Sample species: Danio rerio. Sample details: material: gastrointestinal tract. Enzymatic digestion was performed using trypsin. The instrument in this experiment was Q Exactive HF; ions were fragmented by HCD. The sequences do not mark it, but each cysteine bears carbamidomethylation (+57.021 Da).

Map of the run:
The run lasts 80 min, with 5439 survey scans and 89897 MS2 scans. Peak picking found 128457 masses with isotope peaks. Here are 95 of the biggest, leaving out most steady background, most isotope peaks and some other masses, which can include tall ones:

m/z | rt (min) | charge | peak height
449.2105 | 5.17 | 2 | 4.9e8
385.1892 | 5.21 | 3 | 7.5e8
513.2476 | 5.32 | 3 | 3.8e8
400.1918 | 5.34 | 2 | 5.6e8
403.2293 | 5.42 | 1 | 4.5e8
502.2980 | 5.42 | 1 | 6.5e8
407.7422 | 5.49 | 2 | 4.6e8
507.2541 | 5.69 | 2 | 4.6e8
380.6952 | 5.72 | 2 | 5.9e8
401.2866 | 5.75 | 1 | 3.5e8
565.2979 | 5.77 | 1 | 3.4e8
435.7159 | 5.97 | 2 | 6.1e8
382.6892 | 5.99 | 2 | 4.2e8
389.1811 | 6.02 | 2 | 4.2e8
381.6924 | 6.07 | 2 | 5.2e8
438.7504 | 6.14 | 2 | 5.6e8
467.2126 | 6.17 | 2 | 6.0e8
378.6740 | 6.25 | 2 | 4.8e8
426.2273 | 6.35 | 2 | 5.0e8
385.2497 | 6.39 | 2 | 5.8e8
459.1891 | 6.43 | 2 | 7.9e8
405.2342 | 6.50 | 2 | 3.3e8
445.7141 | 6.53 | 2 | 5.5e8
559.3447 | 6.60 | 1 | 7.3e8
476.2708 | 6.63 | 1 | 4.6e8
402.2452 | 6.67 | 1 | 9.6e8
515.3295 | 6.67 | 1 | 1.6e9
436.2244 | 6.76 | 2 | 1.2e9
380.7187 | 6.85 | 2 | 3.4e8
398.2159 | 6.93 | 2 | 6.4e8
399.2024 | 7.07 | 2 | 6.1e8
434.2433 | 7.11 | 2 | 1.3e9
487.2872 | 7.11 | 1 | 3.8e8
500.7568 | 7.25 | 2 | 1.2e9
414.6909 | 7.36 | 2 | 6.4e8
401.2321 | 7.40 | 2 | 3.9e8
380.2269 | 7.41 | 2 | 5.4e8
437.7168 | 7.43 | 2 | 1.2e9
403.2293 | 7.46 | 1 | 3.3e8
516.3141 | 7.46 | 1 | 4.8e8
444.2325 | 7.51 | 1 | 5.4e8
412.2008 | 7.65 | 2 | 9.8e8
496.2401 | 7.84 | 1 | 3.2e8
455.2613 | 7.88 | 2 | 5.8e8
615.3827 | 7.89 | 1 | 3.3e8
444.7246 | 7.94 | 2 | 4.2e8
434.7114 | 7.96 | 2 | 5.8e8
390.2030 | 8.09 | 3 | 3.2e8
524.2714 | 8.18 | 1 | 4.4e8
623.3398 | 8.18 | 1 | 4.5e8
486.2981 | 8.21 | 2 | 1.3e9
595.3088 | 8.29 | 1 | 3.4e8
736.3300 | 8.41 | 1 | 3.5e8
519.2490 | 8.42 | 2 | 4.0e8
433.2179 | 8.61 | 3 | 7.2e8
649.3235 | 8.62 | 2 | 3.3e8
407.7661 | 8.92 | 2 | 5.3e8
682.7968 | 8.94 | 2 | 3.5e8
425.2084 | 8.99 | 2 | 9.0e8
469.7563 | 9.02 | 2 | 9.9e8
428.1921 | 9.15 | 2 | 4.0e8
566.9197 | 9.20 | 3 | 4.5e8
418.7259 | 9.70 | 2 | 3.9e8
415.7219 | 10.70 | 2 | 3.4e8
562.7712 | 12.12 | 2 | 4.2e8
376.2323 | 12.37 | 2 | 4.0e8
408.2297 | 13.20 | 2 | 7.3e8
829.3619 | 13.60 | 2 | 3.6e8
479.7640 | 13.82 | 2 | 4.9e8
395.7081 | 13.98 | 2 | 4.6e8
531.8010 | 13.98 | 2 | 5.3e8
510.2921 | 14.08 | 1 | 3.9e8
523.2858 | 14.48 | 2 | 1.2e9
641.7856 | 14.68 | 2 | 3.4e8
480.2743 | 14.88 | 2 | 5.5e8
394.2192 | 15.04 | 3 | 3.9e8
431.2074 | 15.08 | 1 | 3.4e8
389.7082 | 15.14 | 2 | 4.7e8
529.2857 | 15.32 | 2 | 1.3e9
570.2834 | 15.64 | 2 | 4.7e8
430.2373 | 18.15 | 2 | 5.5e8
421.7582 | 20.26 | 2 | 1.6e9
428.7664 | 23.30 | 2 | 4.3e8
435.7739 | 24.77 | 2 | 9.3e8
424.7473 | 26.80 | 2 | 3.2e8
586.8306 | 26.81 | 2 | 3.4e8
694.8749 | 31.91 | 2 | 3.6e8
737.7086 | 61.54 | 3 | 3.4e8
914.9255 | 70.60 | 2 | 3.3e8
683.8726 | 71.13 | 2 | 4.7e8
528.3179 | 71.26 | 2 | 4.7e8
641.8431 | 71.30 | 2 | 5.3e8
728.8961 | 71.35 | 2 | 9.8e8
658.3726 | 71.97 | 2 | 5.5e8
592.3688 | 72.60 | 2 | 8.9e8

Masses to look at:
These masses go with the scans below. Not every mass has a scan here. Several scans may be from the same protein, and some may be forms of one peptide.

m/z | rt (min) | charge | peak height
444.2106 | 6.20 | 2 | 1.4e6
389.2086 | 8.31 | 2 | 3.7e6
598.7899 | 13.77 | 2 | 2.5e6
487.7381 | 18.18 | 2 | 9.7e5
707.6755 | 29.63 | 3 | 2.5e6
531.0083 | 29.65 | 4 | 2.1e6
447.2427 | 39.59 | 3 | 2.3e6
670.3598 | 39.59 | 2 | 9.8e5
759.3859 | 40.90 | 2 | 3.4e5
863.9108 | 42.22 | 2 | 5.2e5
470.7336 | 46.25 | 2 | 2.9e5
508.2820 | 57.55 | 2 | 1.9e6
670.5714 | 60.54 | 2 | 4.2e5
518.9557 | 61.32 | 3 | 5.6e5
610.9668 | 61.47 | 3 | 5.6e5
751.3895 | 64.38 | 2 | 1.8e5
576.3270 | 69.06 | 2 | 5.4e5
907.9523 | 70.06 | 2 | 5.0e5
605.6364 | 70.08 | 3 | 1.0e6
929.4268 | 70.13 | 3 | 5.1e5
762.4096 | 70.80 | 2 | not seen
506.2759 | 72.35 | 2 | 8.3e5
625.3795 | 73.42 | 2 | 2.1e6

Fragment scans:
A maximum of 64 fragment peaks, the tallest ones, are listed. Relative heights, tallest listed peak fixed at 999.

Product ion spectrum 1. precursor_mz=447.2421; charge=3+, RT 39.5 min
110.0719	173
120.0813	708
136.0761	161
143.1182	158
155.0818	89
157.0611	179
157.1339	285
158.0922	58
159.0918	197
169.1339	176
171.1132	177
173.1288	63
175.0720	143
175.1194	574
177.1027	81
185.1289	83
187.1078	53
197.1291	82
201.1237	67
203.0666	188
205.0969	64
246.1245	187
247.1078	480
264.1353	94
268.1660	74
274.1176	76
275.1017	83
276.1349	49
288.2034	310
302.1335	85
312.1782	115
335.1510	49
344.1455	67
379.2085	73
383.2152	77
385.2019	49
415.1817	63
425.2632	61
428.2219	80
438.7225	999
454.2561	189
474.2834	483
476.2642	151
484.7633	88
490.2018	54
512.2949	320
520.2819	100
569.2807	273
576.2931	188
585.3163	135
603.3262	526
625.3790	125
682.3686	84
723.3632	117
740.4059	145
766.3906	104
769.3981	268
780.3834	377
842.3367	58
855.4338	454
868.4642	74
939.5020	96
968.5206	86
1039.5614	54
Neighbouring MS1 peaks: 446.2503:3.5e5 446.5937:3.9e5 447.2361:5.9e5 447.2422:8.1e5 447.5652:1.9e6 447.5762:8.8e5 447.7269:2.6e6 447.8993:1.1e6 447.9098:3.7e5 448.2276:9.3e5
What it could be:
- FGPVAVSIDAAHR (99%)
Marked peaks:
110.0719	173	imm. H
120.0813	708	imm. F
136.0761	161	unassigned
143.1182	158	unassigned
155.0818	89	unassigned
157.0611	179	unassigned
157.1339	285	unassigned
158.0922	58	y1-NH3
159.0918	197	unassigned
169.1339	176	unassigned
171.1132	177	unassigned
173.1288	63	unassigned
175.0720	143	unassigned
175.1194	574	y1
177.1027	81	a2
185.1289	83	unassigned
187.1078	53	unassigned
197.1291	82	unassigned
201.1237	67	unassigned
203.0666	188	unassigned
205.0969	64	b2
246.1245	187	unassigned
247.1078	480	unassigned
264.1353	94	unassigned
268.1660	74	internal PVA
274.1176	76	unassigned
275.1017	83	unassigned
276.1349	49	y5-H2O 2+
288.2034	310	unassigned
302.1335	85	unassigned
312.1782	115	y2
335.1510	49	unassigned
344.1455	67	unassigned
379.2085	73	unassigned
383.2152	77	y3
385.2019	49	y7 2+
415.1817	63	unassigned
425.2632	61	unassigned
428.2219	80	unassigned
438.7225	999	unassigned
454.2561	189	y4
474.2834	483	unassigned
476.2642	151	unassigned
484.7633	88	unassigned
490.2018	54	unassigned
512.2949	320	unassigned
520.2819	100	unassigned
569.2807	273	y5
576.2931	188	unassigned
585.3163	135	unassigned
603.3262	526	unassigned
625.3790	125	unassigned
682.3686	84	y6
723.3632	117	unassigned
740.4059	145	unassigned
766.3906	104	unassigned
769.3981	268	y7
780.3834	377	unassigned
842.3367	58	unassigned
855.4338	454	unassigned
868.4642	74	y8
939.5020	96	y9
968.5206	86	unassigned
1039.5614	54	unassigned
Likely co-fragmented peptide: SDVAIDDISLHR, charge 3, m/z 447.57; its peaks: b2 203.07, b3 302.13, y3 425.26, y4 512.29, y5 625.38, y6 740.41, y7 855.43, y8 968.52, y9 1039.56

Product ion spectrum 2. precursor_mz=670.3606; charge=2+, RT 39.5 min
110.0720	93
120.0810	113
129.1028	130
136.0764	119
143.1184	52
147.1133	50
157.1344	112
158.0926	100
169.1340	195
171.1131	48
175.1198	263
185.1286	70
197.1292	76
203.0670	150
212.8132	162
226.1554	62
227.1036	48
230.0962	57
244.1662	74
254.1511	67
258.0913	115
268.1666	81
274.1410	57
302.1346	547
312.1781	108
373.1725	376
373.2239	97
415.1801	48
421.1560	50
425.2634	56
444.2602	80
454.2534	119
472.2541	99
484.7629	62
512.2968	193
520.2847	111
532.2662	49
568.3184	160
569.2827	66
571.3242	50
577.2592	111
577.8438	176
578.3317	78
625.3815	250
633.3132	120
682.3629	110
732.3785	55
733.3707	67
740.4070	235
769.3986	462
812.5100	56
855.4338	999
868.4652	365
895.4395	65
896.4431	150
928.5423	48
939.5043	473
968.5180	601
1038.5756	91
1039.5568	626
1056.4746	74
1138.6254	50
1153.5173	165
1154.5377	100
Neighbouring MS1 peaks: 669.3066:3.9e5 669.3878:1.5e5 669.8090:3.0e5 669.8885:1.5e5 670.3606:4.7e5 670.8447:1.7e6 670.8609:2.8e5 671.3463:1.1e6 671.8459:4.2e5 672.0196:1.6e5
Same neutral mass as scan 1, in a different charge state and at about the same time. Recurring here: that scan's y1, y2, y4, y5, y6, y7, y8 and y9.
What it could be:
- FGPVAVSIDAAHR (99%)
Marked peaks:
110.0720	93	imm. H
120.0810	113	imm. F
129.1028	130	unassigned
136.0764	119	unassigned
143.1184	52	unassigned
147.1133	50	unassigned
157.1344	112	unassigned
158.0926	100	y1-NH3
169.1340	195	unassigned
171.1131	48	unassigned
175.1198	263	y1
185.1286	70	unassigned
197.1292	76	unassigned
203.0670	150	unassigned
212.8132	162	unassigned
226.1554	62	unassigned
227.1036	48	unassigned
230.0962	57	unassigned
244.1662	74	unassigned
254.1511	67	internal GPV
258.0913	115	unassigned
268.1666	81	internal PVA
274.1410	57	unassigned
302.1346	547	unassigned
312.1781	108	y2
373.1725	376	unassigned
373.2239	97	unassigned
415.1801	48	unassigned
421.1560	50	unassigned
425.2634	56	unassigned
444.2602	80	a5
454.2534	119	y4
472.2541	99	b5
484.7629	62	unassigned
512.2968	193	unassigned
520.2847	111	unassigned
532.2662	49	unassigned
568.3184	160	y11 2+
569.2827	66	y5
571.3242	50	b6
577.2592	111	unassigned
577.8438	176	unassigned
578.3317	78	unassigned
625.3815	250	unassigned
633.3132	120	unassigned
682.3629	110	y6
732.3785	55	unassigned
733.3707	67	unassigned
740.4070	235	unassigned
769.3986	462	y7
812.5100	56	unassigned
855.4338	999	unassigned
868.4652	365	y8
895.4395	65	unassigned
896.4431	150	unassigned
928.5423	48	unassigned
939.5043	473	y9
968.5180	601	unassigned
1038.5756	91	y10
1039.5568	626	unassigned
1056.4746	74	unassigned
1138.6254	50	unassigned
1153.5173	165	unassigned
1154.5377	100	unassigned
Likely co-fragmented peptide: SDVAIDDISLHR, charge 2, m/z 670.84; its peaks: b2 203.07, b3 302.13, b4 373.17, y3 425.26, y4 512.30, y5 625.38, y6 740.41, y7 855.43, y8 968.52, y9 1039.56, y10 1138.63

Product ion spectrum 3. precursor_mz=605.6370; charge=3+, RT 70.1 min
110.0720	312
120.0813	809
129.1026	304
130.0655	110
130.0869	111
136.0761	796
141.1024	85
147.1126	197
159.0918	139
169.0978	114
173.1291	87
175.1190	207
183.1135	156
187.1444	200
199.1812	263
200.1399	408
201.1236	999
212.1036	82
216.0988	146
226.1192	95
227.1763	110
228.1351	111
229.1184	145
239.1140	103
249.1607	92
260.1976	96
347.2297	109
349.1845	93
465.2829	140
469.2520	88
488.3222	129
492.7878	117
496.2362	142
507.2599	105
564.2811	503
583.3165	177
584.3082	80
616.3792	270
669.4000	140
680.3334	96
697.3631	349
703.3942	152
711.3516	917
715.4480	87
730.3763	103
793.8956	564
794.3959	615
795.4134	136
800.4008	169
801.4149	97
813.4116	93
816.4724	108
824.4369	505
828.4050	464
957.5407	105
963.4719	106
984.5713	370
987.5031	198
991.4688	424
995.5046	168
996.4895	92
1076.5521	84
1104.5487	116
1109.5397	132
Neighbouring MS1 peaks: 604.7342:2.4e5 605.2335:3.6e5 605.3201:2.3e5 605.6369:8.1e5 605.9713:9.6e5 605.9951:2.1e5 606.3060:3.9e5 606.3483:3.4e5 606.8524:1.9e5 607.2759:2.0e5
What it could be:
- DLSRPQMYLFGCSLK (99%)
Marked peaks:
110.0720	312	unassigned
120.0813	809	imm. F
129.1026	304	y1-H2O
130.0655	110	unassigned
130.0869	111	y1-NH3
136.0761	796	imm. Y
141.1024	85	unassigned
147.1126	197	y1
159.0918	139	unassigned
169.0978	114	unassigned
173.1291	87	unassigned
175.1190	207	unassigned
183.1135	156	unassigned
187.1444	200	unassigned
199.1812	263	unassigned
200.1399	408	unassigned
201.1236	999	a2
212.1036	82	unassigned
216.0988	146	unassigned
226.1192	95	internal PQ
227.1763	110	unassigned
228.1351	111	unassigned
229.1184	145	b2
239.1140	103	unassigned
249.1607	92	unassigned
260.1976	96	y2
347.2297	109	y3
349.1845	93	b6 2+
465.2829	140	unassigned
469.2520	88	internal SRPQ
488.3222	129	unassigned
492.7878	117	unassigned
496.2362	142	b8 2+
507.2599	105	y4
564.2811	503	y5
583.3165	177	unassigned
584.3082	80	unassigned
616.3792	270	unassigned
669.4000	140	unassigned
680.3334	96	b6-NH3
697.3631	349	b6
703.3942	152	unassigned
711.3516	917	y6
715.4480	87	unassigned
730.3763	103	unassigned
793.8956	564	y13 2+
794.3959	615	y13 2+ iso1
795.4134	136	unassigned
800.4008	169	unassigned
801.4149	97	unassigned
813.4116	93	unassigned
816.4724	108	unassigned
824.4369	505	y7
828.4050	464	b7
957.5407	105	unassigned
963.4719	106	a8
984.5713	370	unassigned
987.5031	198	y8
991.4688	424	b8
995.5046	168	unassigned
996.4895	92	unassigned
1076.5521	84	a9
1104.5487	116	b9
1109.5397	132	unassigned

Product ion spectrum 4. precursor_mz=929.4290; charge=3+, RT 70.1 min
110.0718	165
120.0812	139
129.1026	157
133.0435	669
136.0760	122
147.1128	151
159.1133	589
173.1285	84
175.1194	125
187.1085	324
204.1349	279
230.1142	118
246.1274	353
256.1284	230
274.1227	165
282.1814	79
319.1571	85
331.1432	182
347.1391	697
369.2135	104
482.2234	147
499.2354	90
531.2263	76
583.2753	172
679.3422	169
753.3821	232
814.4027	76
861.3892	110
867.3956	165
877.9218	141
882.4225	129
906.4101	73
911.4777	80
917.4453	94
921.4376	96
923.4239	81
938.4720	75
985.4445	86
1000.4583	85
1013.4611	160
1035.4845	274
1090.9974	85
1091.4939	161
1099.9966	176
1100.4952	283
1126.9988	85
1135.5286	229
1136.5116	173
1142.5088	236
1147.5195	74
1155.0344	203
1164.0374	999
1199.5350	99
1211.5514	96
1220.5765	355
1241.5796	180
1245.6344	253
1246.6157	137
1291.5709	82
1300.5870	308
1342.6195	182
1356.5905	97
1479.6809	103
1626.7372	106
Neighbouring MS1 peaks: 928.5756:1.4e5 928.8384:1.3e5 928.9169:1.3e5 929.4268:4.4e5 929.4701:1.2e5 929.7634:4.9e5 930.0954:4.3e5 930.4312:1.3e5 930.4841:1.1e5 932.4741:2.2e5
What it could be:
- SVCLGAEAEDKFHTVEMEGLTYDGK (99%)
Marked peaks:
110.0718	165	imm. H
120.0812	139	imm. F
129.1026	157	y1-H2O
133.0435	669	imm. C(cam)
136.0760	122	imm. Y
147.1128	151	y1
159.1133	589	a2
173.1285	84	unassigned
175.1194	125	unassigned
187.1085	324	b2
204.1349	279	y2
230.1142	118	unassigned
246.1274	353	internal CL-CO
256.1284	230	unassigned
274.1227	165	internal CL
282.1814	79	unassigned
319.1571	85	y3
331.1432	182	internal CLG
347.1391	697	b3
369.2135	104	unassigned
482.2234	147	y4
499.2354	90	b5-H2O
531.2263	76	unassigned
583.2753	172	y5
679.3422	169	y6-NH3
753.3821	232	y7
814.4027	76	unassigned
861.3892	110	unassigned
867.3956	165	y23 3+
877.9218	141	y15 2+
882.4225	129	y8
906.4101	73	unassigned
911.4777	80	unassigned
917.4453	94	unassigned
921.4376	96	unassigned
923.4239	81	precursor-H2O 3+
938.4720	75	unassigned
985.4445	86	unassigned
1000.4583	85	unassigned
1013.4611	160	y9
1035.4845	274	y18 2+
1090.9974	85	y19-H2O 2+
1091.4939	161	y19-NH3 2+
1099.9966	176	y19 2+
1100.4952	283	y19 2+ iso1
1126.9988	85	y20-NH3 2+
1135.5286	229	y20 2+
1136.5116	173	unassigned
1142.5088	236	y10
1147.5195	74	unassigned
1155.0344	203	y21-H2O 2+
1164.0374	999	y21 2+
1199.5350	99	unassigned
1211.5514	96	y22-H2O 2+
1220.5765	355	y22 2+
1241.5796	180	y11
1245.6344	253	unassigned
1246.6157	137	unassigned
1291.5709	82	y23-H2O 2+
1300.5870	308	y23 2+
1342.6195	182	y12
1356.5905	97	unassigned
1479.6809	103	y13
1626.7372	106	y14

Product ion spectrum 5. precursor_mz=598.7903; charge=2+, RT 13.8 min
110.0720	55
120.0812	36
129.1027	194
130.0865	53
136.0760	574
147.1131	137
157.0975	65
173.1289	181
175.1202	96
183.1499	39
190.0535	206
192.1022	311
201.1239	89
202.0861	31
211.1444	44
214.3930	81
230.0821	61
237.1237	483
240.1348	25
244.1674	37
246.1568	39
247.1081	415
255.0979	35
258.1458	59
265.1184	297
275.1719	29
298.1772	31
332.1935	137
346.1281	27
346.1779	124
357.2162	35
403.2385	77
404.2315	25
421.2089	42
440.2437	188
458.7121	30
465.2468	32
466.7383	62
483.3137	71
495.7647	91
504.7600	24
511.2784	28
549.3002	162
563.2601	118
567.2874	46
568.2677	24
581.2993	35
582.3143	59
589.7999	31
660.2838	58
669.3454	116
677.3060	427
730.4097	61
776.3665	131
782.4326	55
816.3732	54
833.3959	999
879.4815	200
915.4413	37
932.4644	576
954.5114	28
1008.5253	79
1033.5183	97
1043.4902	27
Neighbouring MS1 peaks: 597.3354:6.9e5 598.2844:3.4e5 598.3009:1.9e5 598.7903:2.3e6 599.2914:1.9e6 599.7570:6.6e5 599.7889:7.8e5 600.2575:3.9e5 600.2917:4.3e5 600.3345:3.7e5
What it could be:
- YTVGVNCAGQK (99%)
Marked peaks:
110.0720	55	unassigned
120.0812	36	unassigned
129.1027	194	y1-H2O
130.0865	53	y1-NH3
136.0760	574	imm. Y
147.1131	137	y1
157.0975	65	internal VG
173.1289	181	internal TV-CO
175.1202	96	unassigned
183.1499	39	unassigned
190.0535	206	unassigned
192.1022	311	unassigned
201.1239	89	internal TV
202.0861	31	unassigned
211.1444	44	unassigned
214.3930	81	unassigned
230.0821	61	unassigned
237.1237	483	a2
240.1348	25	unassigned
244.1674	37	unassigned
246.1568	39	unassigned
247.1081	415	b2-H2O
255.0979	35	unassigned
258.1458	59	y2-NH3
265.1184	297	b2
275.1719	29	y2
298.1772	31	unassigned
332.1935	137	y3
346.1281	27	unassigned
346.1779	124	b3-H2O
357.2162	35	internal TVGV
403.2385	77	unassigned
404.2315	25	unassigned
421.2089	42	b4
440.2437	188	unassigned
458.7121	30	unassigned
465.2468	32	unassigned
466.7383	62	y9 2+
483.3137	71	unassigned
495.7647	91	unassigned
504.7600	24	unassigned
511.2784	28	unassigned
549.3002	162	unassigned
563.2601	118	y5
567.2874	46	unassigned
568.2677	24	unassigned
581.2993	35	unassigned
582.3143	59	unassigned
589.7999	31	unassigned
660.2838	58	y6-NH3
669.3454	116	unassigned
677.3060	427	y6
730.4097	61	unassigned
776.3665	131	y7
782.4326	55	unassigned
816.3732	54	y8-NH3
833.3959	999	y8
879.4815	200	unassigned
915.4413	37	y9-NH3
932.4644	576	y9
954.5114	28	unassigned
1008.5253	79	unassigned
1033.5183	97	y10
1043.4902	27	unassigned

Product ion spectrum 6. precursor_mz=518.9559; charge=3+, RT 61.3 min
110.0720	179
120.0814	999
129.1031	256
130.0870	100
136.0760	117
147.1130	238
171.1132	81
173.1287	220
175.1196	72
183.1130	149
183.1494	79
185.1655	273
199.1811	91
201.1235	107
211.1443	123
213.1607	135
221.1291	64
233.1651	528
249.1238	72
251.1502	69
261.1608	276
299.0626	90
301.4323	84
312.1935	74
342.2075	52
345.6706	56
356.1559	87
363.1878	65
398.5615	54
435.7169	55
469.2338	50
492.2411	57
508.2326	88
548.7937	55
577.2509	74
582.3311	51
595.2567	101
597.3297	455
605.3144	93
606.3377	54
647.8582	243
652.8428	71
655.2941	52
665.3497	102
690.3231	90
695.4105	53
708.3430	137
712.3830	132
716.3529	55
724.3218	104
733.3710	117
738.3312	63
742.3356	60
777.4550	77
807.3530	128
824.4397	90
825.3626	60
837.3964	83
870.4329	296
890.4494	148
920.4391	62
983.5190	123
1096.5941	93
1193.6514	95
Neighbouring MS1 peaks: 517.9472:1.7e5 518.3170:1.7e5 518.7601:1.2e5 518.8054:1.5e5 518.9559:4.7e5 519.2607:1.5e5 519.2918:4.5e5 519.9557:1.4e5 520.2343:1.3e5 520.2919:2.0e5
What it could be:
- IFTPLLHQIESEK (99%)
Marked peaks:
110.0720	179	imm. H
120.0814	999	imm. F
129.1031	256	y1-H2O
130.0870	100	y1-NH3
136.0760	117	unassigned
147.1130	238	y1
171.1132	81	unassigned
173.1287	220	unassigned
175.1196	72	unassigned
183.1130	149	unassigned
183.1494	79	internal PL-CO
185.1655	273	unassigned
199.1811	91	unassigned
201.1235	107	unassigned
211.1443	123	internal PL
213.1607	135	unassigned
221.1291	64	internal FT-CO
233.1651	528	a2
249.1238	72	internal FT
251.1502	69	internal LH
261.1608	276	b2
299.0626	90	unassigned
301.4323	84	unassigned
312.1935	74	internal TPL
342.2075	52	unassigned
345.6706	56	unassigned
356.1559	87	unassigned
363.1878	65	y3
398.5615	54	unassigned
435.7169	55	y7 2+
469.2338	50	unassigned
492.2411	57	unassigned
508.2326	88	unassigned
548.7937	55	y9 2+
577.2509	74	unassigned
582.3311	51	unassigned
595.2567	101	unassigned
597.3297	455	y10 2+
605.3144	93	y5
606.3377	54	unassigned
647.8582	243	y11 2+
652.8428	71	unassigned
655.2941	52	unassigned
665.3497	102	unassigned
690.3231	90	unassigned
695.4105	53	unassigned
708.3430	137	unassigned
712.3830	132	y12-H2O 2+
716.3529	55	y6-NH3
724.3218	104	unassigned
733.3710	117	y6
738.3312	63	unassigned
742.3356	60	unassigned
777.4550	77	unassigned
807.3530	128	unassigned
824.4397	90	unassigned
825.3626	60	unassigned
837.3964	83	unassigned
870.4329	296	y7
890.4494	148	unassigned
920.4391	62	unassigned
983.5190	123	y8
1096.5941	93	y9
1193.6514	95	y10

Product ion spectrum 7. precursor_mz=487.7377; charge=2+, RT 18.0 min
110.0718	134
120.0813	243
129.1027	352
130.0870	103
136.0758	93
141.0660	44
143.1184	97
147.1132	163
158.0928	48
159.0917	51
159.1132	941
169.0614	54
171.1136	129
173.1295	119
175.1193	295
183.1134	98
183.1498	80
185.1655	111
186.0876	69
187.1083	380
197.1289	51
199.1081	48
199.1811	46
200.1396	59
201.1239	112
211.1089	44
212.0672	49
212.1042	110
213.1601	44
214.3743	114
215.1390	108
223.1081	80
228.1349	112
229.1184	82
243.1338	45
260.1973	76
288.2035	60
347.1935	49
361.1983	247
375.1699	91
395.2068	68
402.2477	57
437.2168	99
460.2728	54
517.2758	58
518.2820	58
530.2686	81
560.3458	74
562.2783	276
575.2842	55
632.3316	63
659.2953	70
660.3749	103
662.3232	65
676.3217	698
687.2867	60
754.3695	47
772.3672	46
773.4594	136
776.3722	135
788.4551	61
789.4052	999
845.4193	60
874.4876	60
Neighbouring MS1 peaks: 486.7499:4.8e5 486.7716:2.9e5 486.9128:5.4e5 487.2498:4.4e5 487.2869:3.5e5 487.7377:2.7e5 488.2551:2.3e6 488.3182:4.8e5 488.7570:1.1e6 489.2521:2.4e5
What it could be:
- TPNSVDWR (90%)
Marked peaks:
110.0718	134	unassigned
120.0813	243	unassigned
129.1027	352	unassigned
130.0870	103	unassigned
136.0758	93	unassigned
141.0660	44	unassigned
143.1184	97	unassigned
147.1132	163	unassigned
158.0928	48	y1-NH3
159.0917	51	imm. W
159.1132	941	unassigned
169.0614	54	unassigned
171.1136	129	a2
173.1295	119	unassigned
175.1193	295	y1
183.1134	98	unassigned
183.1498	80	unassigned
185.1655	111	unassigned
186.0876	69	unassigned
187.1083	380	unassigned
197.1289	51	unassigned
199.1081	48	b2
199.1811	46	unassigned
200.1396	59	unassigned
201.1239	112	unassigned
211.1089	44	unassigned
212.0672	49	unassigned
212.1042	110	unassigned
213.1601	44	unassigned
214.3743	114	unassigned
215.1390	108	unassigned
223.1081	80	unassigned
228.1349	112	unassigned
229.1184	82	unassigned
243.1338	45	unassigned
260.1973	76	unassigned
288.2035	60	unassigned
347.1935	49	unassigned
361.1983	247	y2
375.1699	91	unassigned
395.2068	68	unassigned
402.2477	57	unassigned
437.2168	99	y7 2+
460.2728	54	unassigned
517.2758	58	unassigned
518.2820	58	unassigned
530.2686	81	unassigned
560.3458	74	unassigned
562.2783	276	unassigned
575.2842	55	y4
632.3316	63	unassigned
659.2953	70	unassigned
660.3749	103	unassigned
662.3232	65	y5
676.3217	698	unassigned
687.2867	60	unassigned
754.3695	47	unassigned
772.3672	46	unassigned
773.4594	136	unassigned
776.3722	135	y6
788.4551	61	unassigned
789.4052	999	unassigned
845.4193	60	unassigned
874.4876	60	unassigned

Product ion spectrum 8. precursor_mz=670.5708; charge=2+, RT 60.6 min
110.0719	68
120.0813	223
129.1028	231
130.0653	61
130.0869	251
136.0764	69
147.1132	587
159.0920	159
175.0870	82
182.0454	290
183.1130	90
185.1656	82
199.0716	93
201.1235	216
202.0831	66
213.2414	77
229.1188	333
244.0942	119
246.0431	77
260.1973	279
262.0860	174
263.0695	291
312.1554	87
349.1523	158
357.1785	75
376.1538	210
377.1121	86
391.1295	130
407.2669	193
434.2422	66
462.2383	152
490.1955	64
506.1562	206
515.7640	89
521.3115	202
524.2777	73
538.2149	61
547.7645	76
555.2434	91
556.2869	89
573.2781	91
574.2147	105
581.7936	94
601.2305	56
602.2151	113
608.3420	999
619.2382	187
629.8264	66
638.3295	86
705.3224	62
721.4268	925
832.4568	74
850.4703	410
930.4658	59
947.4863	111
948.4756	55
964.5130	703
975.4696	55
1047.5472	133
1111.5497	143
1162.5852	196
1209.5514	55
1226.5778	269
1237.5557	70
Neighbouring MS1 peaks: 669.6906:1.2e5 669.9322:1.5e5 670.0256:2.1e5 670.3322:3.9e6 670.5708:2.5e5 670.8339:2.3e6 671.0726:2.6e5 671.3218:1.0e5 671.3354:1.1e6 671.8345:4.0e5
What it could be: unknown

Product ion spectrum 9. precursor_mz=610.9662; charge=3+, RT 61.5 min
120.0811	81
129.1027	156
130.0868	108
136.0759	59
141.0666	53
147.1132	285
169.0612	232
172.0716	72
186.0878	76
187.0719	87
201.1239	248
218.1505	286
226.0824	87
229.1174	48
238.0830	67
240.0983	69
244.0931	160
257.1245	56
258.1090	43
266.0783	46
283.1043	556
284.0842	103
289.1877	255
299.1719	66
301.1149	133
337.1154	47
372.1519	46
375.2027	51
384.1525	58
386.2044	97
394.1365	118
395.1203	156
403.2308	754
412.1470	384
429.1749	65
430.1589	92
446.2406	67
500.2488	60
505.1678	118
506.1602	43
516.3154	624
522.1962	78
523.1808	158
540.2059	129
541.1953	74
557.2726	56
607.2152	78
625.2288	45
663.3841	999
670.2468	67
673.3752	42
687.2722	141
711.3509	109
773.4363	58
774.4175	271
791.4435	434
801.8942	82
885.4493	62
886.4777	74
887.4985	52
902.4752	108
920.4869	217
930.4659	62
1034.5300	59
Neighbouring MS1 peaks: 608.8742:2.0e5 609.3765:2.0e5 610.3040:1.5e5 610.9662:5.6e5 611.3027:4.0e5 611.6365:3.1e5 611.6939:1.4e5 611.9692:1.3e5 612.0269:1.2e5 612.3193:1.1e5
Relative to scan 3, the neutral mass is about 15.99 Da heavier. Recurring here: scan 3's b2, y1 and y6. Moved by the same mass, divided by the ion's charge: that scan's y13 2+ to 801.89.
What it could be:
- DLSRPQM[Oxidation]YLFGCSLK (60%)
Marked peaks:
120.0811	81	imm. F
129.1027	156	y1-H2O
130.0868	108	y1-NH3
136.0759	59	imm. Y
141.0666	53	unassigned
147.1132	285	y1
169.0612	232	unassigned
172.0716	72	unassigned
186.0878	76	unassigned
187.0719	87	unassigned
201.1239	248	a2
218.1505	286	unassigned
226.0824	87	unassigned
229.1174	48	b2
238.0830	67	unassigned
240.0983	69	unassigned
244.0931	160	unassigned
257.1245	56	unassigned
258.1090	43	unassigned
266.0783	46	unassigned
283.1043	556	unassigned
284.0842	103	unassigned
289.1877	255	unassigned
299.1719	66	unassigned
301.1149	133	unassigned
337.1154	47	unassigned
372.1519	46	unassigned
375.2027	51	unassigned
384.1525	58	unassigned
386.2044	97	unassigned
394.1365	118	unassigned
395.1203	156	unassigned
403.2308	754	unassigned
412.1470	384	unassigned
429.1749	65	unassigned
430.1589	92	unassigned
446.2406	67	unassigned
500.2488	60	unassigned
505.1678	118	unassigned
506.1602	43	unassigned
516.3154	624	unassigned
522.1962	78	unassigned
523.1808	158	unassigned
540.2059	129	unassigned
541.1953	74	unassigned
557.2726	56	unassigned
607.2152	78	unassigned
625.2288	45	unassigned
663.3841	999	unassigned
670.2468	67	unassigned
673.3752	42	unassigned
687.2722	141	unassigned
711.3509	109	y6
773.4363	58	unassigned
774.4175	271	unassigned
791.4435	434	unassigned
801.8942	82	y13 2+
885.4493	62	unassigned
886.4777	74	unassigned
887.4985	52	unassigned
902.4752	108	unassigned
920.4869	217	unassigned
930.4659	62	unassigned
1034.5300	59	unassigned

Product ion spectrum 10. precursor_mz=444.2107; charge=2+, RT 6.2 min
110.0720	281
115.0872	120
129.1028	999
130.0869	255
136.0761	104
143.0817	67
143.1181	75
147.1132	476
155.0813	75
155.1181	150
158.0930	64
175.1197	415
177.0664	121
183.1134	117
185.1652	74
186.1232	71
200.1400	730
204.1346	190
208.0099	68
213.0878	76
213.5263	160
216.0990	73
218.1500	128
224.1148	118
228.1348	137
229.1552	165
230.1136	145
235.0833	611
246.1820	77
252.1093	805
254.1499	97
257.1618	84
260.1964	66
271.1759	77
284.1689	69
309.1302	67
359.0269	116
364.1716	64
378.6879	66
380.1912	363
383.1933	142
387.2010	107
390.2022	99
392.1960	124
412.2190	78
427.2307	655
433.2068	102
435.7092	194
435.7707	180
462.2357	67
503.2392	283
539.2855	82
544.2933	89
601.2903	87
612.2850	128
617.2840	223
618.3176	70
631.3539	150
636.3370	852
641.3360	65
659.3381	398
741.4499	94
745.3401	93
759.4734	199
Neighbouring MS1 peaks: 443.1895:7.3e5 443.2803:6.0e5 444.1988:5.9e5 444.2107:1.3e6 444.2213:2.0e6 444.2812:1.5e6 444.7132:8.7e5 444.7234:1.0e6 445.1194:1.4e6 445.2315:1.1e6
What it could be:
- AAQNPCAR (70%)
Marked peaks:
110.0720	281	unassigned
115.0872	120	a2
129.1028	999	unassigned
130.0869	255	unassigned
136.0761	104	unassigned
143.0817	67	b2
143.1181	75	unassigned
147.1132	476	unassigned
155.0813	75	unassigned
155.1181	150	unassigned
158.0930	64	y1-NH3
175.1197	415	y1
177.0664	121	unassigned
183.1134	117	unassigned
185.1652	74	unassigned
186.1232	71	unassigned
200.1400	730	unassigned
204.1346	190	unassigned
208.0099	68	unassigned
213.0878	76	unassigned
213.5263	160	unassigned
216.0990	73	unassigned
218.1500	128	unassigned
224.1148	118	unassigned
228.1348	137	unassigned
229.1552	165	unassigned
230.1136	145	unassigned
235.0833	611	unassigned
246.1820	77	unassigned
252.1093	805	unassigned
254.1499	97	unassigned
257.1618	84	unassigned
260.1964	66	unassigned
271.1759	77	unassigned
284.1689	69	unassigned
309.1302	67	unassigned
359.0269	116	unassigned
364.1716	64	unassigned
378.6879	66	unassigned
380.1912	363	unassigned
383.1933	142	unassigned
387.2010	107	unassigned
390.2022	99	unassigned
392.1960	124	unassigned
412.2190	78	unassigned
427.2307	655	unassigned
433.2068	102	unassigned
435.7092	194	unassigned
435.7707	180	unassigned
462.2357	67	unassigned
503.2392	283	y4
539.2855	82	unassigned
544.2933	89	unassigned
601.2903	87	unassigned
612.2850	128	unassigned
617.2840	223	y5
618.3176	70	unassigned
631.3539	150	unassigned
636.3370	852	unassigned
641.3360	65	unassigned
659.3381	398	unassigned
741.4499	94	unassigned
745.3401	93	y6
759.4734	199	unassigned

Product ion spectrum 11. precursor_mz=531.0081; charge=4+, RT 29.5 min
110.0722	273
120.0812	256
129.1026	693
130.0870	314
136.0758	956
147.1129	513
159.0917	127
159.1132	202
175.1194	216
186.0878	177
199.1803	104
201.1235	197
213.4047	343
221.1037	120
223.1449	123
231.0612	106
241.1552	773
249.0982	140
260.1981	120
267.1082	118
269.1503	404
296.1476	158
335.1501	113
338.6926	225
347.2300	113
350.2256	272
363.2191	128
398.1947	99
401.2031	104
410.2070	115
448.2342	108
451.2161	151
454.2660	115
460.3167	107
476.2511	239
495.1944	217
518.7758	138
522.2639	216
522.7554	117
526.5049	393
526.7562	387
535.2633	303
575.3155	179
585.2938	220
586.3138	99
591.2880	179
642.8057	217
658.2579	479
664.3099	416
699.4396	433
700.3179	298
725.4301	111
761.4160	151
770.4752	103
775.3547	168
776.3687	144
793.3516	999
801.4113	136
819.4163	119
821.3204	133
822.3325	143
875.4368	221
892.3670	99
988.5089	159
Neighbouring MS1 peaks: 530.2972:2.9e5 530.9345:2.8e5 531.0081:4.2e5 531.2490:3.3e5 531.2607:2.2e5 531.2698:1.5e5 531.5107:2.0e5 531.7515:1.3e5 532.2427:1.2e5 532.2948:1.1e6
What it could be:
- EHKVDLDDDEAEHQLSLK (99%)
Marked peaks:
110.0722	273	imm. H
120.0812	256	unassigned
129.1026	693	y1-H2O
130.0870	314	y1-NH3
136.0758	956	unassigned
147.1129	513	y1
159.0917	127	unassigned
159.1132	202	unassigned
175.1194	216	unassigned
186.0878	177	unassigned
199.1803	104	unassigned
201.1235	197	unassigned
213.4047	343	unassigned
221.1037	120	unassigned
223.1449	123	unassigned
231.0612	106	unassigned
241.1552	773	unassigned
249.0982	140	b2-H2O
260.1981	120	y2
267.1082	118	b2
269.1503	404	unassigned
296.1476	158	b5-H2O 2+
335.1501	113	unassigned
338.6926	225	unassigned
347.2300	113	y3
350.2256	272	unassigned
363.2191	128	y6 2+
398.1947	99	unassigned
401.2031	104	unassigned
410.2070	115	b7-H2O 2+
448.2342	108	unassigned
451.2161	151	unassigned
454.2660	115	unassigned
460.3167	107	y4
476.2511	239	unassigned
495.1944	217	unassigned
518.7758	138	y9-H2O 2+
522.2639	216	unassigned
522.7554	117	unassigned
526.5049	393	precursor-H2O 4+
526.7562	387	precursor-NH3 4+
535.2633	303	unassigned
575.3155	179	unassigned
585.2938	220	y10 2+
586.3138	99	unassigned
591.2880	179	b5-H2O
642.8057	217	y11 2+
658.2579	479	unassigned
664.3099	416	unassigned
699.4396	433	unassigned
700.3179	298	y12 2+
725.4301	111	y6
761.4160	151	unassigned
770.4752	103	unassigned
775.3547	168	unassigned
776.3687	144	unassigned
793.3516	999	unassigned
801.4113	136	unassigned
819.4163	119	unassigned
821.3204	133	unassigned
822.3325	143	unassigned
875.4368	221	unassigned
892.3670	99	unassigned
988.5089	159	unassigned

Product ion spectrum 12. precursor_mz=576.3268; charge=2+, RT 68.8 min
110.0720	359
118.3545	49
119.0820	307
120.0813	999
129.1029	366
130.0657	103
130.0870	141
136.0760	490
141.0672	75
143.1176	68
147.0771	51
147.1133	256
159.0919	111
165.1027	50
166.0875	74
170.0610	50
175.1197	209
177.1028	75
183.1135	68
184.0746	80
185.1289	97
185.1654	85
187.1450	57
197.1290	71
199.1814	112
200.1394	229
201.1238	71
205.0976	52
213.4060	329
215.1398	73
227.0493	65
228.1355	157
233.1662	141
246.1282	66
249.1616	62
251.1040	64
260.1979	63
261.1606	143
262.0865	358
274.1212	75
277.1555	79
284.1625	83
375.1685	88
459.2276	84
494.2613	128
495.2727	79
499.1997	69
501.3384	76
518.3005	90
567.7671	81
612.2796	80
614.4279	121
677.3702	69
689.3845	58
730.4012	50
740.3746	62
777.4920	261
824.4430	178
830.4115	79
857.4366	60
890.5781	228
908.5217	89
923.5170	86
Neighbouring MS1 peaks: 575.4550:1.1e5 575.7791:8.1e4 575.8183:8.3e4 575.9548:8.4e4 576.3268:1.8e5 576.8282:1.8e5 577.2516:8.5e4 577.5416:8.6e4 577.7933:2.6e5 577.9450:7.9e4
What it could be:
- TCLYLGALIK (99%)
Marked peaks:
110.0720	359	unassigned
118.3545	49	unassigned
119.0820	307	unassigned
120.0813	999	unassigned
129.1029	366	y1-H2O
130.0657	103	unassigned
130.0870	141	y1-NH3
136.0760	490	imm. Y
141.0672	75	unassigned
143.1176	68	unassigned
147.0771	51	unassigned
147.1133	256	y1
159.0919	111	unassigned
165.1027	50	unassigned
166.0875	74	unassigned
170.0610	50	unassigned
175.1197	209	unassigned
177.1028	75	unassigned
183.1135	68	unassigned
184.0746	80	unassigned
185.1289	97	unassigned
185.1654	85	unassigned
187.1450	57	unassigned
197.1290	71	unassigned
199.1814	112	unassigned
200.1394	229	unassigned
201.1238	71	unassigned
205.0976	52	unassigned
213.4060	329	unassigned
215.1398	73	unassigned
227.0493	65	unassigned
228.1355	157	unassigned
233.1662	141	unassigned
246.1282	66	unassigned
249.1616	62	unassigned
251.1040	64	unassigned
260.1979	63	y2
261.1606	143	unassigned
262.0865	358	b2
274.1212	75	unassigned
277.1555	79	unassigned
284.1625	83	unassigned
375.1685	88	b3
459.2276	84	unassigned
494.2613	128	unassigned
495.2727	79	unassigned
499.1997	69	unassigned
501.3384	76	y5
518.3005	90	unassigned
567.7671	81	unassigned
612.2796	80	unassigned
614.4279	121	y6
677.3702	69	unassigned
689.3845	58	unassigned
730.4012	50	unassigned
740.3746	62	unassigned
777.4920	261	y7
824.4430	178	unassigned
830.4115	79	unassigned
857.4366	60	unassigned
890.5781	228	y8
908.5217	89	unassigned
923.5170	86	unassigned

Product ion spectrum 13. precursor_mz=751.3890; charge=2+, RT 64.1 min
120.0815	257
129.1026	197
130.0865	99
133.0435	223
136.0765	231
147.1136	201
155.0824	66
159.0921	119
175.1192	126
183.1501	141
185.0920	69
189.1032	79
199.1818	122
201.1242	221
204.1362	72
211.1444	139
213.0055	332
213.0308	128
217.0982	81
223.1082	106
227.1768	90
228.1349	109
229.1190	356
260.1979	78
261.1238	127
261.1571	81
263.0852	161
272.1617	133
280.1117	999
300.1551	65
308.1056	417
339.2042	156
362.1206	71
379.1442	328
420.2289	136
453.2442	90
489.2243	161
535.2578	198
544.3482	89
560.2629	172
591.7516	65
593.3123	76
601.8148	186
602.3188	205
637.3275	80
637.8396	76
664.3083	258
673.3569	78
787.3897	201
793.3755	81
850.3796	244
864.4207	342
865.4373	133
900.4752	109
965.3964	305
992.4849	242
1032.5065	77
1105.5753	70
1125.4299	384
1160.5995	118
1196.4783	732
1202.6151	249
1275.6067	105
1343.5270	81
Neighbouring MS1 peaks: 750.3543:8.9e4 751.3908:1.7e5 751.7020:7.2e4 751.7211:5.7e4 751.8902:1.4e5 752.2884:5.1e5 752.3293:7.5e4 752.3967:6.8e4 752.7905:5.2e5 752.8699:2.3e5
What it could be:
- VEAPLQSIMEQTR (99%)
Marked peaks:
120.0815	257	unassigned
129.1026	197	unassigned
130.0865	99	unassigned
133.0435	223	unassigned
136.0765	231	unassigned
147.1136	201	unassigned
155.0824	66	unassigned
159.0921	119	unassigned
175.1192	126	y1
183.1501	141	unassigned
185.0920	69	unassigned
189.1032	79	unassigned
199.1818	122	unassigned
201.1242	221	a2
204.1362	72	unassigned
211.1444	139	unassigned
213.0055	332	unassigned
213.0308	128	unassigned
217.0982	81	unassigned
223.1082	106	unassigned
227.1768	90	unassigned
228.1349	109	unassigned
229.1190	356	b2
260.1979	78	unassigned
261.1238	127	unassigned
261.1571	81	unassigned
263.0852	161	unassigned
272.1617	133	a3
280.1117	999	unassigned
300.1551	65	b3
308.1056	417	unassigned
339.2042	156	internal PLQ
362.1206	71	unassigned
379.1442	328	unassigned
420.2289	136	unassigned
453.2442	90	unassigned
489.2243	161	unassigned
535.2578	198	unassigned
544.3482	89	unassigned
560.2629	172	unassigned
591.7516	65	unassigned
593.3123	76	unassigned
601.8148	186	y10 2+
602.3188	205	y10 2+ iso1
637.3275	80	y11 2+
637.8396	76	unassigned
664.3083	258	y5
673.3569	78	unassigned
787.3897	201	unassigned
793.3755	81	unassigned
850.3796	244	unassigned
864.4207	342	y7
865.4373	133	unassigned
900.4752	109	unassigned
965.3964	305	unassigned
992.4849	242	y8
1032.5065	77	unassigned
1105.5753	70	y9
1125.4299	384	unassigned
1160.5995	118	unassigned
1196.4783	732	unassigned
1202.6151	249	y10
1275.6067	105	unassigned
1343.5270	81	unassigned

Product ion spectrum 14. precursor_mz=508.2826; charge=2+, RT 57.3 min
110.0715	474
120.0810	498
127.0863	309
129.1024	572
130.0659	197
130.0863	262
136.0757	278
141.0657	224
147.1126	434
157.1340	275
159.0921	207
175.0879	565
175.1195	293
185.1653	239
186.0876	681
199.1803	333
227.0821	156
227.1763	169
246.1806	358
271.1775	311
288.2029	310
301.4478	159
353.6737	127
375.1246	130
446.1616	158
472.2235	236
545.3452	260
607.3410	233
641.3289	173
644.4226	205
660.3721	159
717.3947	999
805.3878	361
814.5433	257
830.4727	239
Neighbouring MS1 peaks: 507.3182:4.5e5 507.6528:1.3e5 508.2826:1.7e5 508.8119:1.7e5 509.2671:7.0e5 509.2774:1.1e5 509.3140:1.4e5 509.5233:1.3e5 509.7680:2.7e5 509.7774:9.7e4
What it could be:
- GGALGDLWVK (98%)
Marked peaks:
110.0715	474	unassigned
120.0810	498	unassigned
127.0863	309	unassigned
129.1024	572	y1-H2O
130.0659	197	unassigned
130.0863	262	y1-NH3
136.0757	278	unassigned
141.0657	224	unassigned
147.1126	434	y1
157.1340	275	unassigned
159.0921	207	imm. W
175.0879	565	unassigned
175.1195	293	unassigned
185.1653	239	unassigned
186.0876	681	b3
199.1803	333	unassigned
227.0821	156	unassigned
227.1763	169	unassigned
246.1806	358	y2
271.1775	311	unassigned
288.2029	310	unassigned
301.4478	159	unassigned
353.6737	127	unassigned
375.1246	130	unassigned
446.1616	158	unassigned
472.2235	236	unassigned
545.3452	260	y4
607.3410	233	unassigned
641.3289	173	unassigned
644.4226	205	unassigned
660.3721	159	y5
717.3947	999	y6
805.3878	361	unassigned
814.5433	257	unassigned
830.4727	239	y7

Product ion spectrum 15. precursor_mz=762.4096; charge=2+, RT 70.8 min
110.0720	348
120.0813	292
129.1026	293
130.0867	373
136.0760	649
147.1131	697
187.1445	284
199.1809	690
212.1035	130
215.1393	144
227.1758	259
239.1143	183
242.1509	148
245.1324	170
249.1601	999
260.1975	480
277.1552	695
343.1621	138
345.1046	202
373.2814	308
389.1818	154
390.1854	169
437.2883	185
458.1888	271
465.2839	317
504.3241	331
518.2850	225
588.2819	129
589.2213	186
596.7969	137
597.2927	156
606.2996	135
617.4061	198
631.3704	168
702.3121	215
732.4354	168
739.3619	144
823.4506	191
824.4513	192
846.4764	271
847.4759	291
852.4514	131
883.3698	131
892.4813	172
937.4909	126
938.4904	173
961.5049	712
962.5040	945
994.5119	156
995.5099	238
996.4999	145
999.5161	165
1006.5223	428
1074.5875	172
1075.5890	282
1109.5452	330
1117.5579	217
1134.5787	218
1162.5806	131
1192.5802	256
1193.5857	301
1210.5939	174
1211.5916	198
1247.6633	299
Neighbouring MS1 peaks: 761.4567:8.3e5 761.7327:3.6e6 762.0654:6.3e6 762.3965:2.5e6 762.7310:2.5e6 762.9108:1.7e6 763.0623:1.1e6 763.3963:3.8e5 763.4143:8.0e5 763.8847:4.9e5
What it could be:
- LYLQNNFIEEIK (99%)
Marked peaks:
110.0720	348	unassigned
120.0813	292	imm. F
129.1026	293	y1-H2O
130.0867	373	y1-NH3
136.0760	649	imm. Y
147.1131	697	y1
187.1445	284	unassigned
199.1809	690	unassigned
212.1035	130	unassigned
215.1393	144	unassigned
227.1758	259	unassigned
239.1143	183	unassigned
242.1509	148	unassigned
245.1324	170	unassigned
249.1601	999	a2
260.1975	480	y2
277.1552	695	b2
343.1621	138	unassigned
345.1046	202	unassigned
373.2814	308	unassigned
389.1818	154	unassigned
390.1854	169	unassigned
437.2883	185	unassigned
458.1888	271	unassigned
465.2839	317	unassigned
504.3241	331	unassigned
518.2850	225	y4
588.2819	129	unassigned
589.2213	186	unassigned
596.7969	137	unassigned
597.2927	156	unassigned
606.2996	135	unassigned
617.4061	198	unassigned
631.3704	168	y5
702.3121	215	unassigned
732.4354	168	unassigned
739.3619	144	unassigned
823.4506	191	unassigned
824.4513	192	unassigned
846.4764	271	unassigned
847.4759	291	unassigned
852.4514	131	unassigned
883.3698	131	unassigned
892.4813	172	y7
937.4909	126	unassigned
938.4904	173	unassigned
961.5049	712	unassigned
962.5040	945	unassigned
994.5119	156	unassigned
995.5099	238	unassigned
996.4999	145	unassigned
999.5161	165	unassigned
1006.5223	428	unassigned
1074.5875	172	unassigned
1075.5890	282	unassigned
1109.5452	330	unassigned
1117.5579	217	b9-H2O
1134.5787	218	y9
1162.5806	131	unassigned
1192.5802	256	unassigned
1193.5857	301	unassigned
1210.5939	174	unassigned
1211.5916	198	unassigned
1247.6633	299	y10

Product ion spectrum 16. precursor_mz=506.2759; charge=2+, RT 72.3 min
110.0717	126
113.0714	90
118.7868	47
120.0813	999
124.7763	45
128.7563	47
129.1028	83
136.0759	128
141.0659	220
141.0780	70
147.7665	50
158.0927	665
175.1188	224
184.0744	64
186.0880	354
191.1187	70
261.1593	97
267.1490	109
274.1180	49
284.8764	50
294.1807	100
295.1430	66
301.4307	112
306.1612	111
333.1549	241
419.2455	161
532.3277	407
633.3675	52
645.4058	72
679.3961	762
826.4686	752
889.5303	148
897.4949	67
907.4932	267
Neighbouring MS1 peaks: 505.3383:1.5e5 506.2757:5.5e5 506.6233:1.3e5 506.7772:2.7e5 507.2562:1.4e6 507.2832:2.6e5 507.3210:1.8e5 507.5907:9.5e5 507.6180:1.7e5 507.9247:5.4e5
What it could be:
- NAFFLLMR (99%)
Marked peaks:
110.0717	126	unassigned
113.0714	90	unassigned
118.7868	47	unassigned
120.0813	999	imm. F
124.7763	45	unassigned
128.7563	47	unassigned
129.1028	83	unassigned
136.0759	128	unassigned
141.0659	220	unassigned
141.0780	70	unassigned
147.7665	50	unassigned
158.0927	665	a2
175.1188	224	y1
184.0744	64	unassigned
186.0880	354	b2
191.1187	70	unassigned
261.1593	97	internal FL
267.1490	109	internal FF-CO
274.1180	49	unassigned
284.8764	50	unassigned
294.1807	100	unassigned
295.1430	66	internal FF
301.4307	112	unassigned
306.1612	111	y2
333.1549	241	b3
419.2455	161	y3
532.3277	407	y4
633.3675	52	unassigned
645.4058	72	unassigned
679.3961	762	y5
826.4686	752	y6
889.5303	148	unassigned
897.4949	67	y7
907.4932	267	unassigned

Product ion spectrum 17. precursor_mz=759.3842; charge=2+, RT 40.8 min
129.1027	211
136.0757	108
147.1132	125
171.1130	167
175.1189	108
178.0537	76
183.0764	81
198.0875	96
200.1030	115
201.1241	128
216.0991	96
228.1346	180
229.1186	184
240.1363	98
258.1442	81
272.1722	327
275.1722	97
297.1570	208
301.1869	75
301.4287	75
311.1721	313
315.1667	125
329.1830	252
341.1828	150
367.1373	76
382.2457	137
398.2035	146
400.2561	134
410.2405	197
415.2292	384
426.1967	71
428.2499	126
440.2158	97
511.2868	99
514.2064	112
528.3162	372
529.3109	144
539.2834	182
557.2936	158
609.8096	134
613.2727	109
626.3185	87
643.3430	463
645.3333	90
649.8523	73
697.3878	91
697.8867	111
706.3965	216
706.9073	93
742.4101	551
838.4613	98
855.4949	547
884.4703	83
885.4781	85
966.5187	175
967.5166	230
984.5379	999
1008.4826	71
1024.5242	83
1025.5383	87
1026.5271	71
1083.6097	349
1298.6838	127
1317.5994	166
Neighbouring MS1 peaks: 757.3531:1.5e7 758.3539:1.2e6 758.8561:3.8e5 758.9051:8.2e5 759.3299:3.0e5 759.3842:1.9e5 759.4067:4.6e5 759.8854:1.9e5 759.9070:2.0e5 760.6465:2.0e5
Relative to scan 13, the neutral mass is about 15.99 Da heavier. The peaks in common include scan 13's b2 and y1. Moved by the same mass, divided by the ion's charge: that scan's y8 to 1008.48, y10 2+ to 609.81, y11 2+ to 645.33.
What it could be:
- VEAPLQSIM[Oxidation]EQTR (90%)
Marked peaks:
129.1027	211	unassigned
136.0757	108	unassigned
147.1132	125	unassigned
171.1130	167	unassigned
175.1189	108	y1
178.0537	76	unassigned
183.0764	81	unassigned
198.0875	96	unassigned
200.1030	115	unassigned
201.1241	128	a2
216.0991	96	unassigned
228.1346	180	unassigned
229.1186	184	b2
240.1363	98	unassigned
258.1442	81	unassigned
272.1722	327	unassigned
275.1722	97	unassigned
297.1570	208	unassigned
301.1869	75	unassigned
301.4287	75	unassigned
311.1721	313	unassigned
315.1667	125	unassigned
329.1830	252	unassigned
341.1828	150	unassigned
367.1373	76	unassigned
382.2457	137	unassigned
398.2035	146	unassigned
400.2561	134	unassigned
410.2405	197	unassigned
415.2292	384	unassigned
426.1967	71	unassigned
428.2499	126	unassigned
440.2158	97	unassigned
511.2868	99	unassigned
514.2064	112	unassigned
528.3162	372	unassigned
529.3109	144	unassigned
539.2834	182	unassigned
557.2936	158	unassigned
609.8096	134	y10 2+
613.2727	109	unassigned
626.3185	87	unassigned
643.3430	463	unassigned
645.3333	90	y11 2+
649.8523	73	unassigned
697.3878	91	unassigned
697.8867	111	unassigned
706.3965	216	unassigned
706.9073	93	unassigned
742.4101	551	unassigned
838.4613	98	b8
855.4949	547	unassigned
884.4703	83	unassigned
885.4781	85	unassigned
966.5187	175	unassigned
967.5166	230	unassigned
984.5379	999	unassigned
1008.4826	71	y8
1024.5242	83	unassigned
1025.5383	87	unassigned
1026.5271	71	unassigned
1083.6097	349	unassigned
1298.6838	127	unassigned
1317.5994	166	unassigned

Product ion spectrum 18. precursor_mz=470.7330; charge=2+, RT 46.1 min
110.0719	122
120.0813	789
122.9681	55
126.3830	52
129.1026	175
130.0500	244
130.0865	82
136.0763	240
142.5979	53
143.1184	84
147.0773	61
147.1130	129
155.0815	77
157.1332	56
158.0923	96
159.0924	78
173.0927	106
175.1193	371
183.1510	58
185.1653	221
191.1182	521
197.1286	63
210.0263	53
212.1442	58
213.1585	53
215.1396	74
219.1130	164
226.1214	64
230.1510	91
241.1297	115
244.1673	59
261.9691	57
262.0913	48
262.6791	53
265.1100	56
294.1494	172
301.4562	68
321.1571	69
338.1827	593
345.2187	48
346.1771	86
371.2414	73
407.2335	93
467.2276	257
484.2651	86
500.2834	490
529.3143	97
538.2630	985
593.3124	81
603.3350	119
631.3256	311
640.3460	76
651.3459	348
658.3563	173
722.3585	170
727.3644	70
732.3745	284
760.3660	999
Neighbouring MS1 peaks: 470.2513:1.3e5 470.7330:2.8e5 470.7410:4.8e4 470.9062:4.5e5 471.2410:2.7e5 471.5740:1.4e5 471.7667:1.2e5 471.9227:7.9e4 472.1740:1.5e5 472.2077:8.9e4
What it could be:
- AFEWIM[Oxidation]K (90%)
Marked peaks:
110.0719	122	unassigned
120.0813	789	imm. F
122.9681	55	unassigned
126.3830	52	unassigned
129.1026	175	y1-H2O
130.0500	244	unassigned
130.0865	82	y1-NH3
136.0763	240	unassigned
142.5979	53	unassigned
143.1184	84	unassigned
147.0773	61	unassigned
147.1130	129	y1
155.0815	77	unassigned
157.1332	56	unassigned
158.0923	96	unassigned
159.0924	78	imm. W
173.0927	106	unassigned
175.1193	371	unassigned
183.1510	58	unassigned
185.1653	221	unassigned
191.1182	521	a2
197.1286	63	unassigned
210.0263	53	unassigned
212.1442	58	unassigned
213.1585	53	unassigned
215.1396	74	unassigned
219.1130	164	b2
226.1214	64	unassigned
230.1510	91	y2-CH4SO
241.1297	115	unassigned
244.1673	59	unassigned
261.9691	57	unassigned
262.0913	48	unassigned
262.6791	53	unassigned
265.1100	56	unassigned
294.1494	172	y2
301.4562	68	unassigned
321.1571	69	unassigned
338.1827	593	unassigned
345.2187	48	unassigned
346.1771	86	unassigned
371.2414	73	unassigned
407.2335	93	y3
467.2276	257	unassigned
484.2651	86	unassigned
500.2834	490	unassigned
529.3143	97	y4-CH4SO
538.2630	985	unassigned
593.3124	81	y4
603.3350	119	unassigned
631.3256	311	unassigned
640.3460	76	unassigned
651.3459	348	unassigned
658.3563	173	y5-CH4SO
722.3585	170	y5
727.3644	70	unassigned
732.3745	284	unassigned
760.3660	999	unassigned

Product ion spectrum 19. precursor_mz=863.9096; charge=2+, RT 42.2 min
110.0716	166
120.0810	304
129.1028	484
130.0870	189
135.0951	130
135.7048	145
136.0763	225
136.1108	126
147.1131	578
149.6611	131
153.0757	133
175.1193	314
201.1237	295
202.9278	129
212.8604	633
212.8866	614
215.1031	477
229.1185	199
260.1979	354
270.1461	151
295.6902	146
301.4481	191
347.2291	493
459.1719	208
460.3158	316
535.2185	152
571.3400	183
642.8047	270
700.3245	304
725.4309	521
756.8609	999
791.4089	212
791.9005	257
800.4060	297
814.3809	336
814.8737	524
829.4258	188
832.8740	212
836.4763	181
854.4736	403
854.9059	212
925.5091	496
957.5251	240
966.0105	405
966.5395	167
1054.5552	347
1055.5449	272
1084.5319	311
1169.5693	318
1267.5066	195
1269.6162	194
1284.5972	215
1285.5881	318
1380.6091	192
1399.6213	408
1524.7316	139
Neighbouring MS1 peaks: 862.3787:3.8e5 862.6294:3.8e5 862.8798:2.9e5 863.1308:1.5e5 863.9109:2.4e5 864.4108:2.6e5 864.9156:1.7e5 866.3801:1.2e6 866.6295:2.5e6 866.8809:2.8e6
Relative to scan 11, the neutral mass is about 394.20 Da lighter. Shared peaks include scan 11's y1, y2, y3, y4, y6, y11 2+ and y12 2+.
What it could be:
- VDLDDDEAEHQLSLK (99%)
Marked peaks:
110.0716	166	imm. H
120.0810	304	unassigned
129.1028	484	y1-H2O
130.0870	189	y1-NH3
135.0951	130	unassigned
135.7048	145	unassigned
136.0763	225	unassigned
136.1108	126	unassigned
147.1131	578	y1
149.6611	131	unassigned
153.0757	133	unassigned
175.1193	314	unassigned
201.1237	295	internal LS
202.9278	129	unassigned
212.8604	633	unassigned
212.8866	614	unassigned
215.1031	477	b2
229.1185	199	internal DL
260.1979	354	y2
270.1461	151	unassigned
295.6902	146	unassigned
301.4481	191	unassigned
347.2291	493	y3
459.1719	208	internal DLDD
460.3158	316	y4
535.2185	152	unassigned
571.3400	183	y5-NH3
642.8047	270	y11 2+
700.3245	304	y12 2+
725.4309	521	y6
756.8609	999	y13 2+
791.4089	212	unassigned
791.9005	257	unassigned
800.4060	297	unassigned
814.3809	336	y14 2+
814.8737	524	unassigned
829.4258	188	unassigned
832.8740	212	unassigned
836.4763	181	y7-H2O
854.4736	403	y7
854.9059	212	precursor-H2O 2+
925.5091	496	y8
957.5251	240	unassigned
966.0105	405	unassigned
966.5395	167	unassigned
1054.5552	347	y9
1055.5449	272	unassigned
1084.5319	311	unassigned
1169.5693	318	y10
1267.5066	195	b11
1269.6162	194	unassigned
1284.5972	215	y11
1285.5881	318	unassigned
1380.6091	192	b12
1399.6213	408	y12
1524.7316	139	unassigned

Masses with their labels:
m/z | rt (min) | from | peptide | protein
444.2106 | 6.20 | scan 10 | AAQNPCAR (uncertain) | slc44a4, if the peptide is right
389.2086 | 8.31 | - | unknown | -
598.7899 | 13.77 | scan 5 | YTVGVNCAGQK | si:dkey-11o18.5
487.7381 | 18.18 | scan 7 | TPNSVDWR | wu:fi12h07
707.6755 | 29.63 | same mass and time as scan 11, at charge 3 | EHKVDLDDDEAEHQLSLK | npm1b
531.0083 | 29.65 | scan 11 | EHKVDLDDDEAEHQLSLK | npm1b
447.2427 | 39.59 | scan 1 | FGPVAVSIDAAHR | wu:fi12h07
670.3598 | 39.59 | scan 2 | FGPVAVSIDAAHR | wu:fi12h07
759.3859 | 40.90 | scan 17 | VEAPLQSIM[Oxidation]EQTR | hspa4a
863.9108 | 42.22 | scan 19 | VDLDDDEAEHQLSLK | npm1b
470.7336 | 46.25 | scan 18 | AFEWIM[Oxidation]K | wu:fi12h07
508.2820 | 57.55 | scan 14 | GGALGDLWVK | si:dkey-11o18.5
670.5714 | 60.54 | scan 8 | unknown | -
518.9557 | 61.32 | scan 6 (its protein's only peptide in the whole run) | IFTPLLHQIESEK | g6pd (rests on one peptide)
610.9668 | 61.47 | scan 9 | DLSRPQM[Oxidation]YLFGCSLK (uncertain) | npm1b, if the peptide is right
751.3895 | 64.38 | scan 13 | VEAPLQSIMEQTR | hspa4a
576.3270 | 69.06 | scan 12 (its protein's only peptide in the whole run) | TCLYLGALIK | aldh1a2 (rests on one peptide)
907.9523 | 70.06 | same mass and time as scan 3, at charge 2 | DLSRPQMYLFGCSLK | npm1b
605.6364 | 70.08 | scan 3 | DLSRPQMYLFGCSLK | npm1b
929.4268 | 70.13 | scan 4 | SVCLGAEAEDKFHTVEMEGLTYDGK | npm1b
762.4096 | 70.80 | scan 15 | LYLQNNFIEEIK | lum
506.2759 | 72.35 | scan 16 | NAFFLLMR | slc44a4
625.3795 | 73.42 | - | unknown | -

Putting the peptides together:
- Scans 1, 2, 7 and 18: 3 peptides of Uncharacterized protein LOC550326 precursor (wu:fi12h07, F1R9W6). These scans cover residues 327-334, 399-405 and 457-469 of its 546 residues.
- Scans 3, 4, 11 and 19: 4 peptides of Nucleophosmin (npm1b, A0A8M2BKD3). These scans cover residues 7-21 and 26-68 of its 299 residues. Scan 9 may belong here too.
- Scans 5 and 14: 2 peptides of Apical endosomal glycoprotein isoform X1 (si:dkey-11o18.5, A0AC58IAD6). These scans cover residues 389-398 and 1103-1113 of its 1192 residues.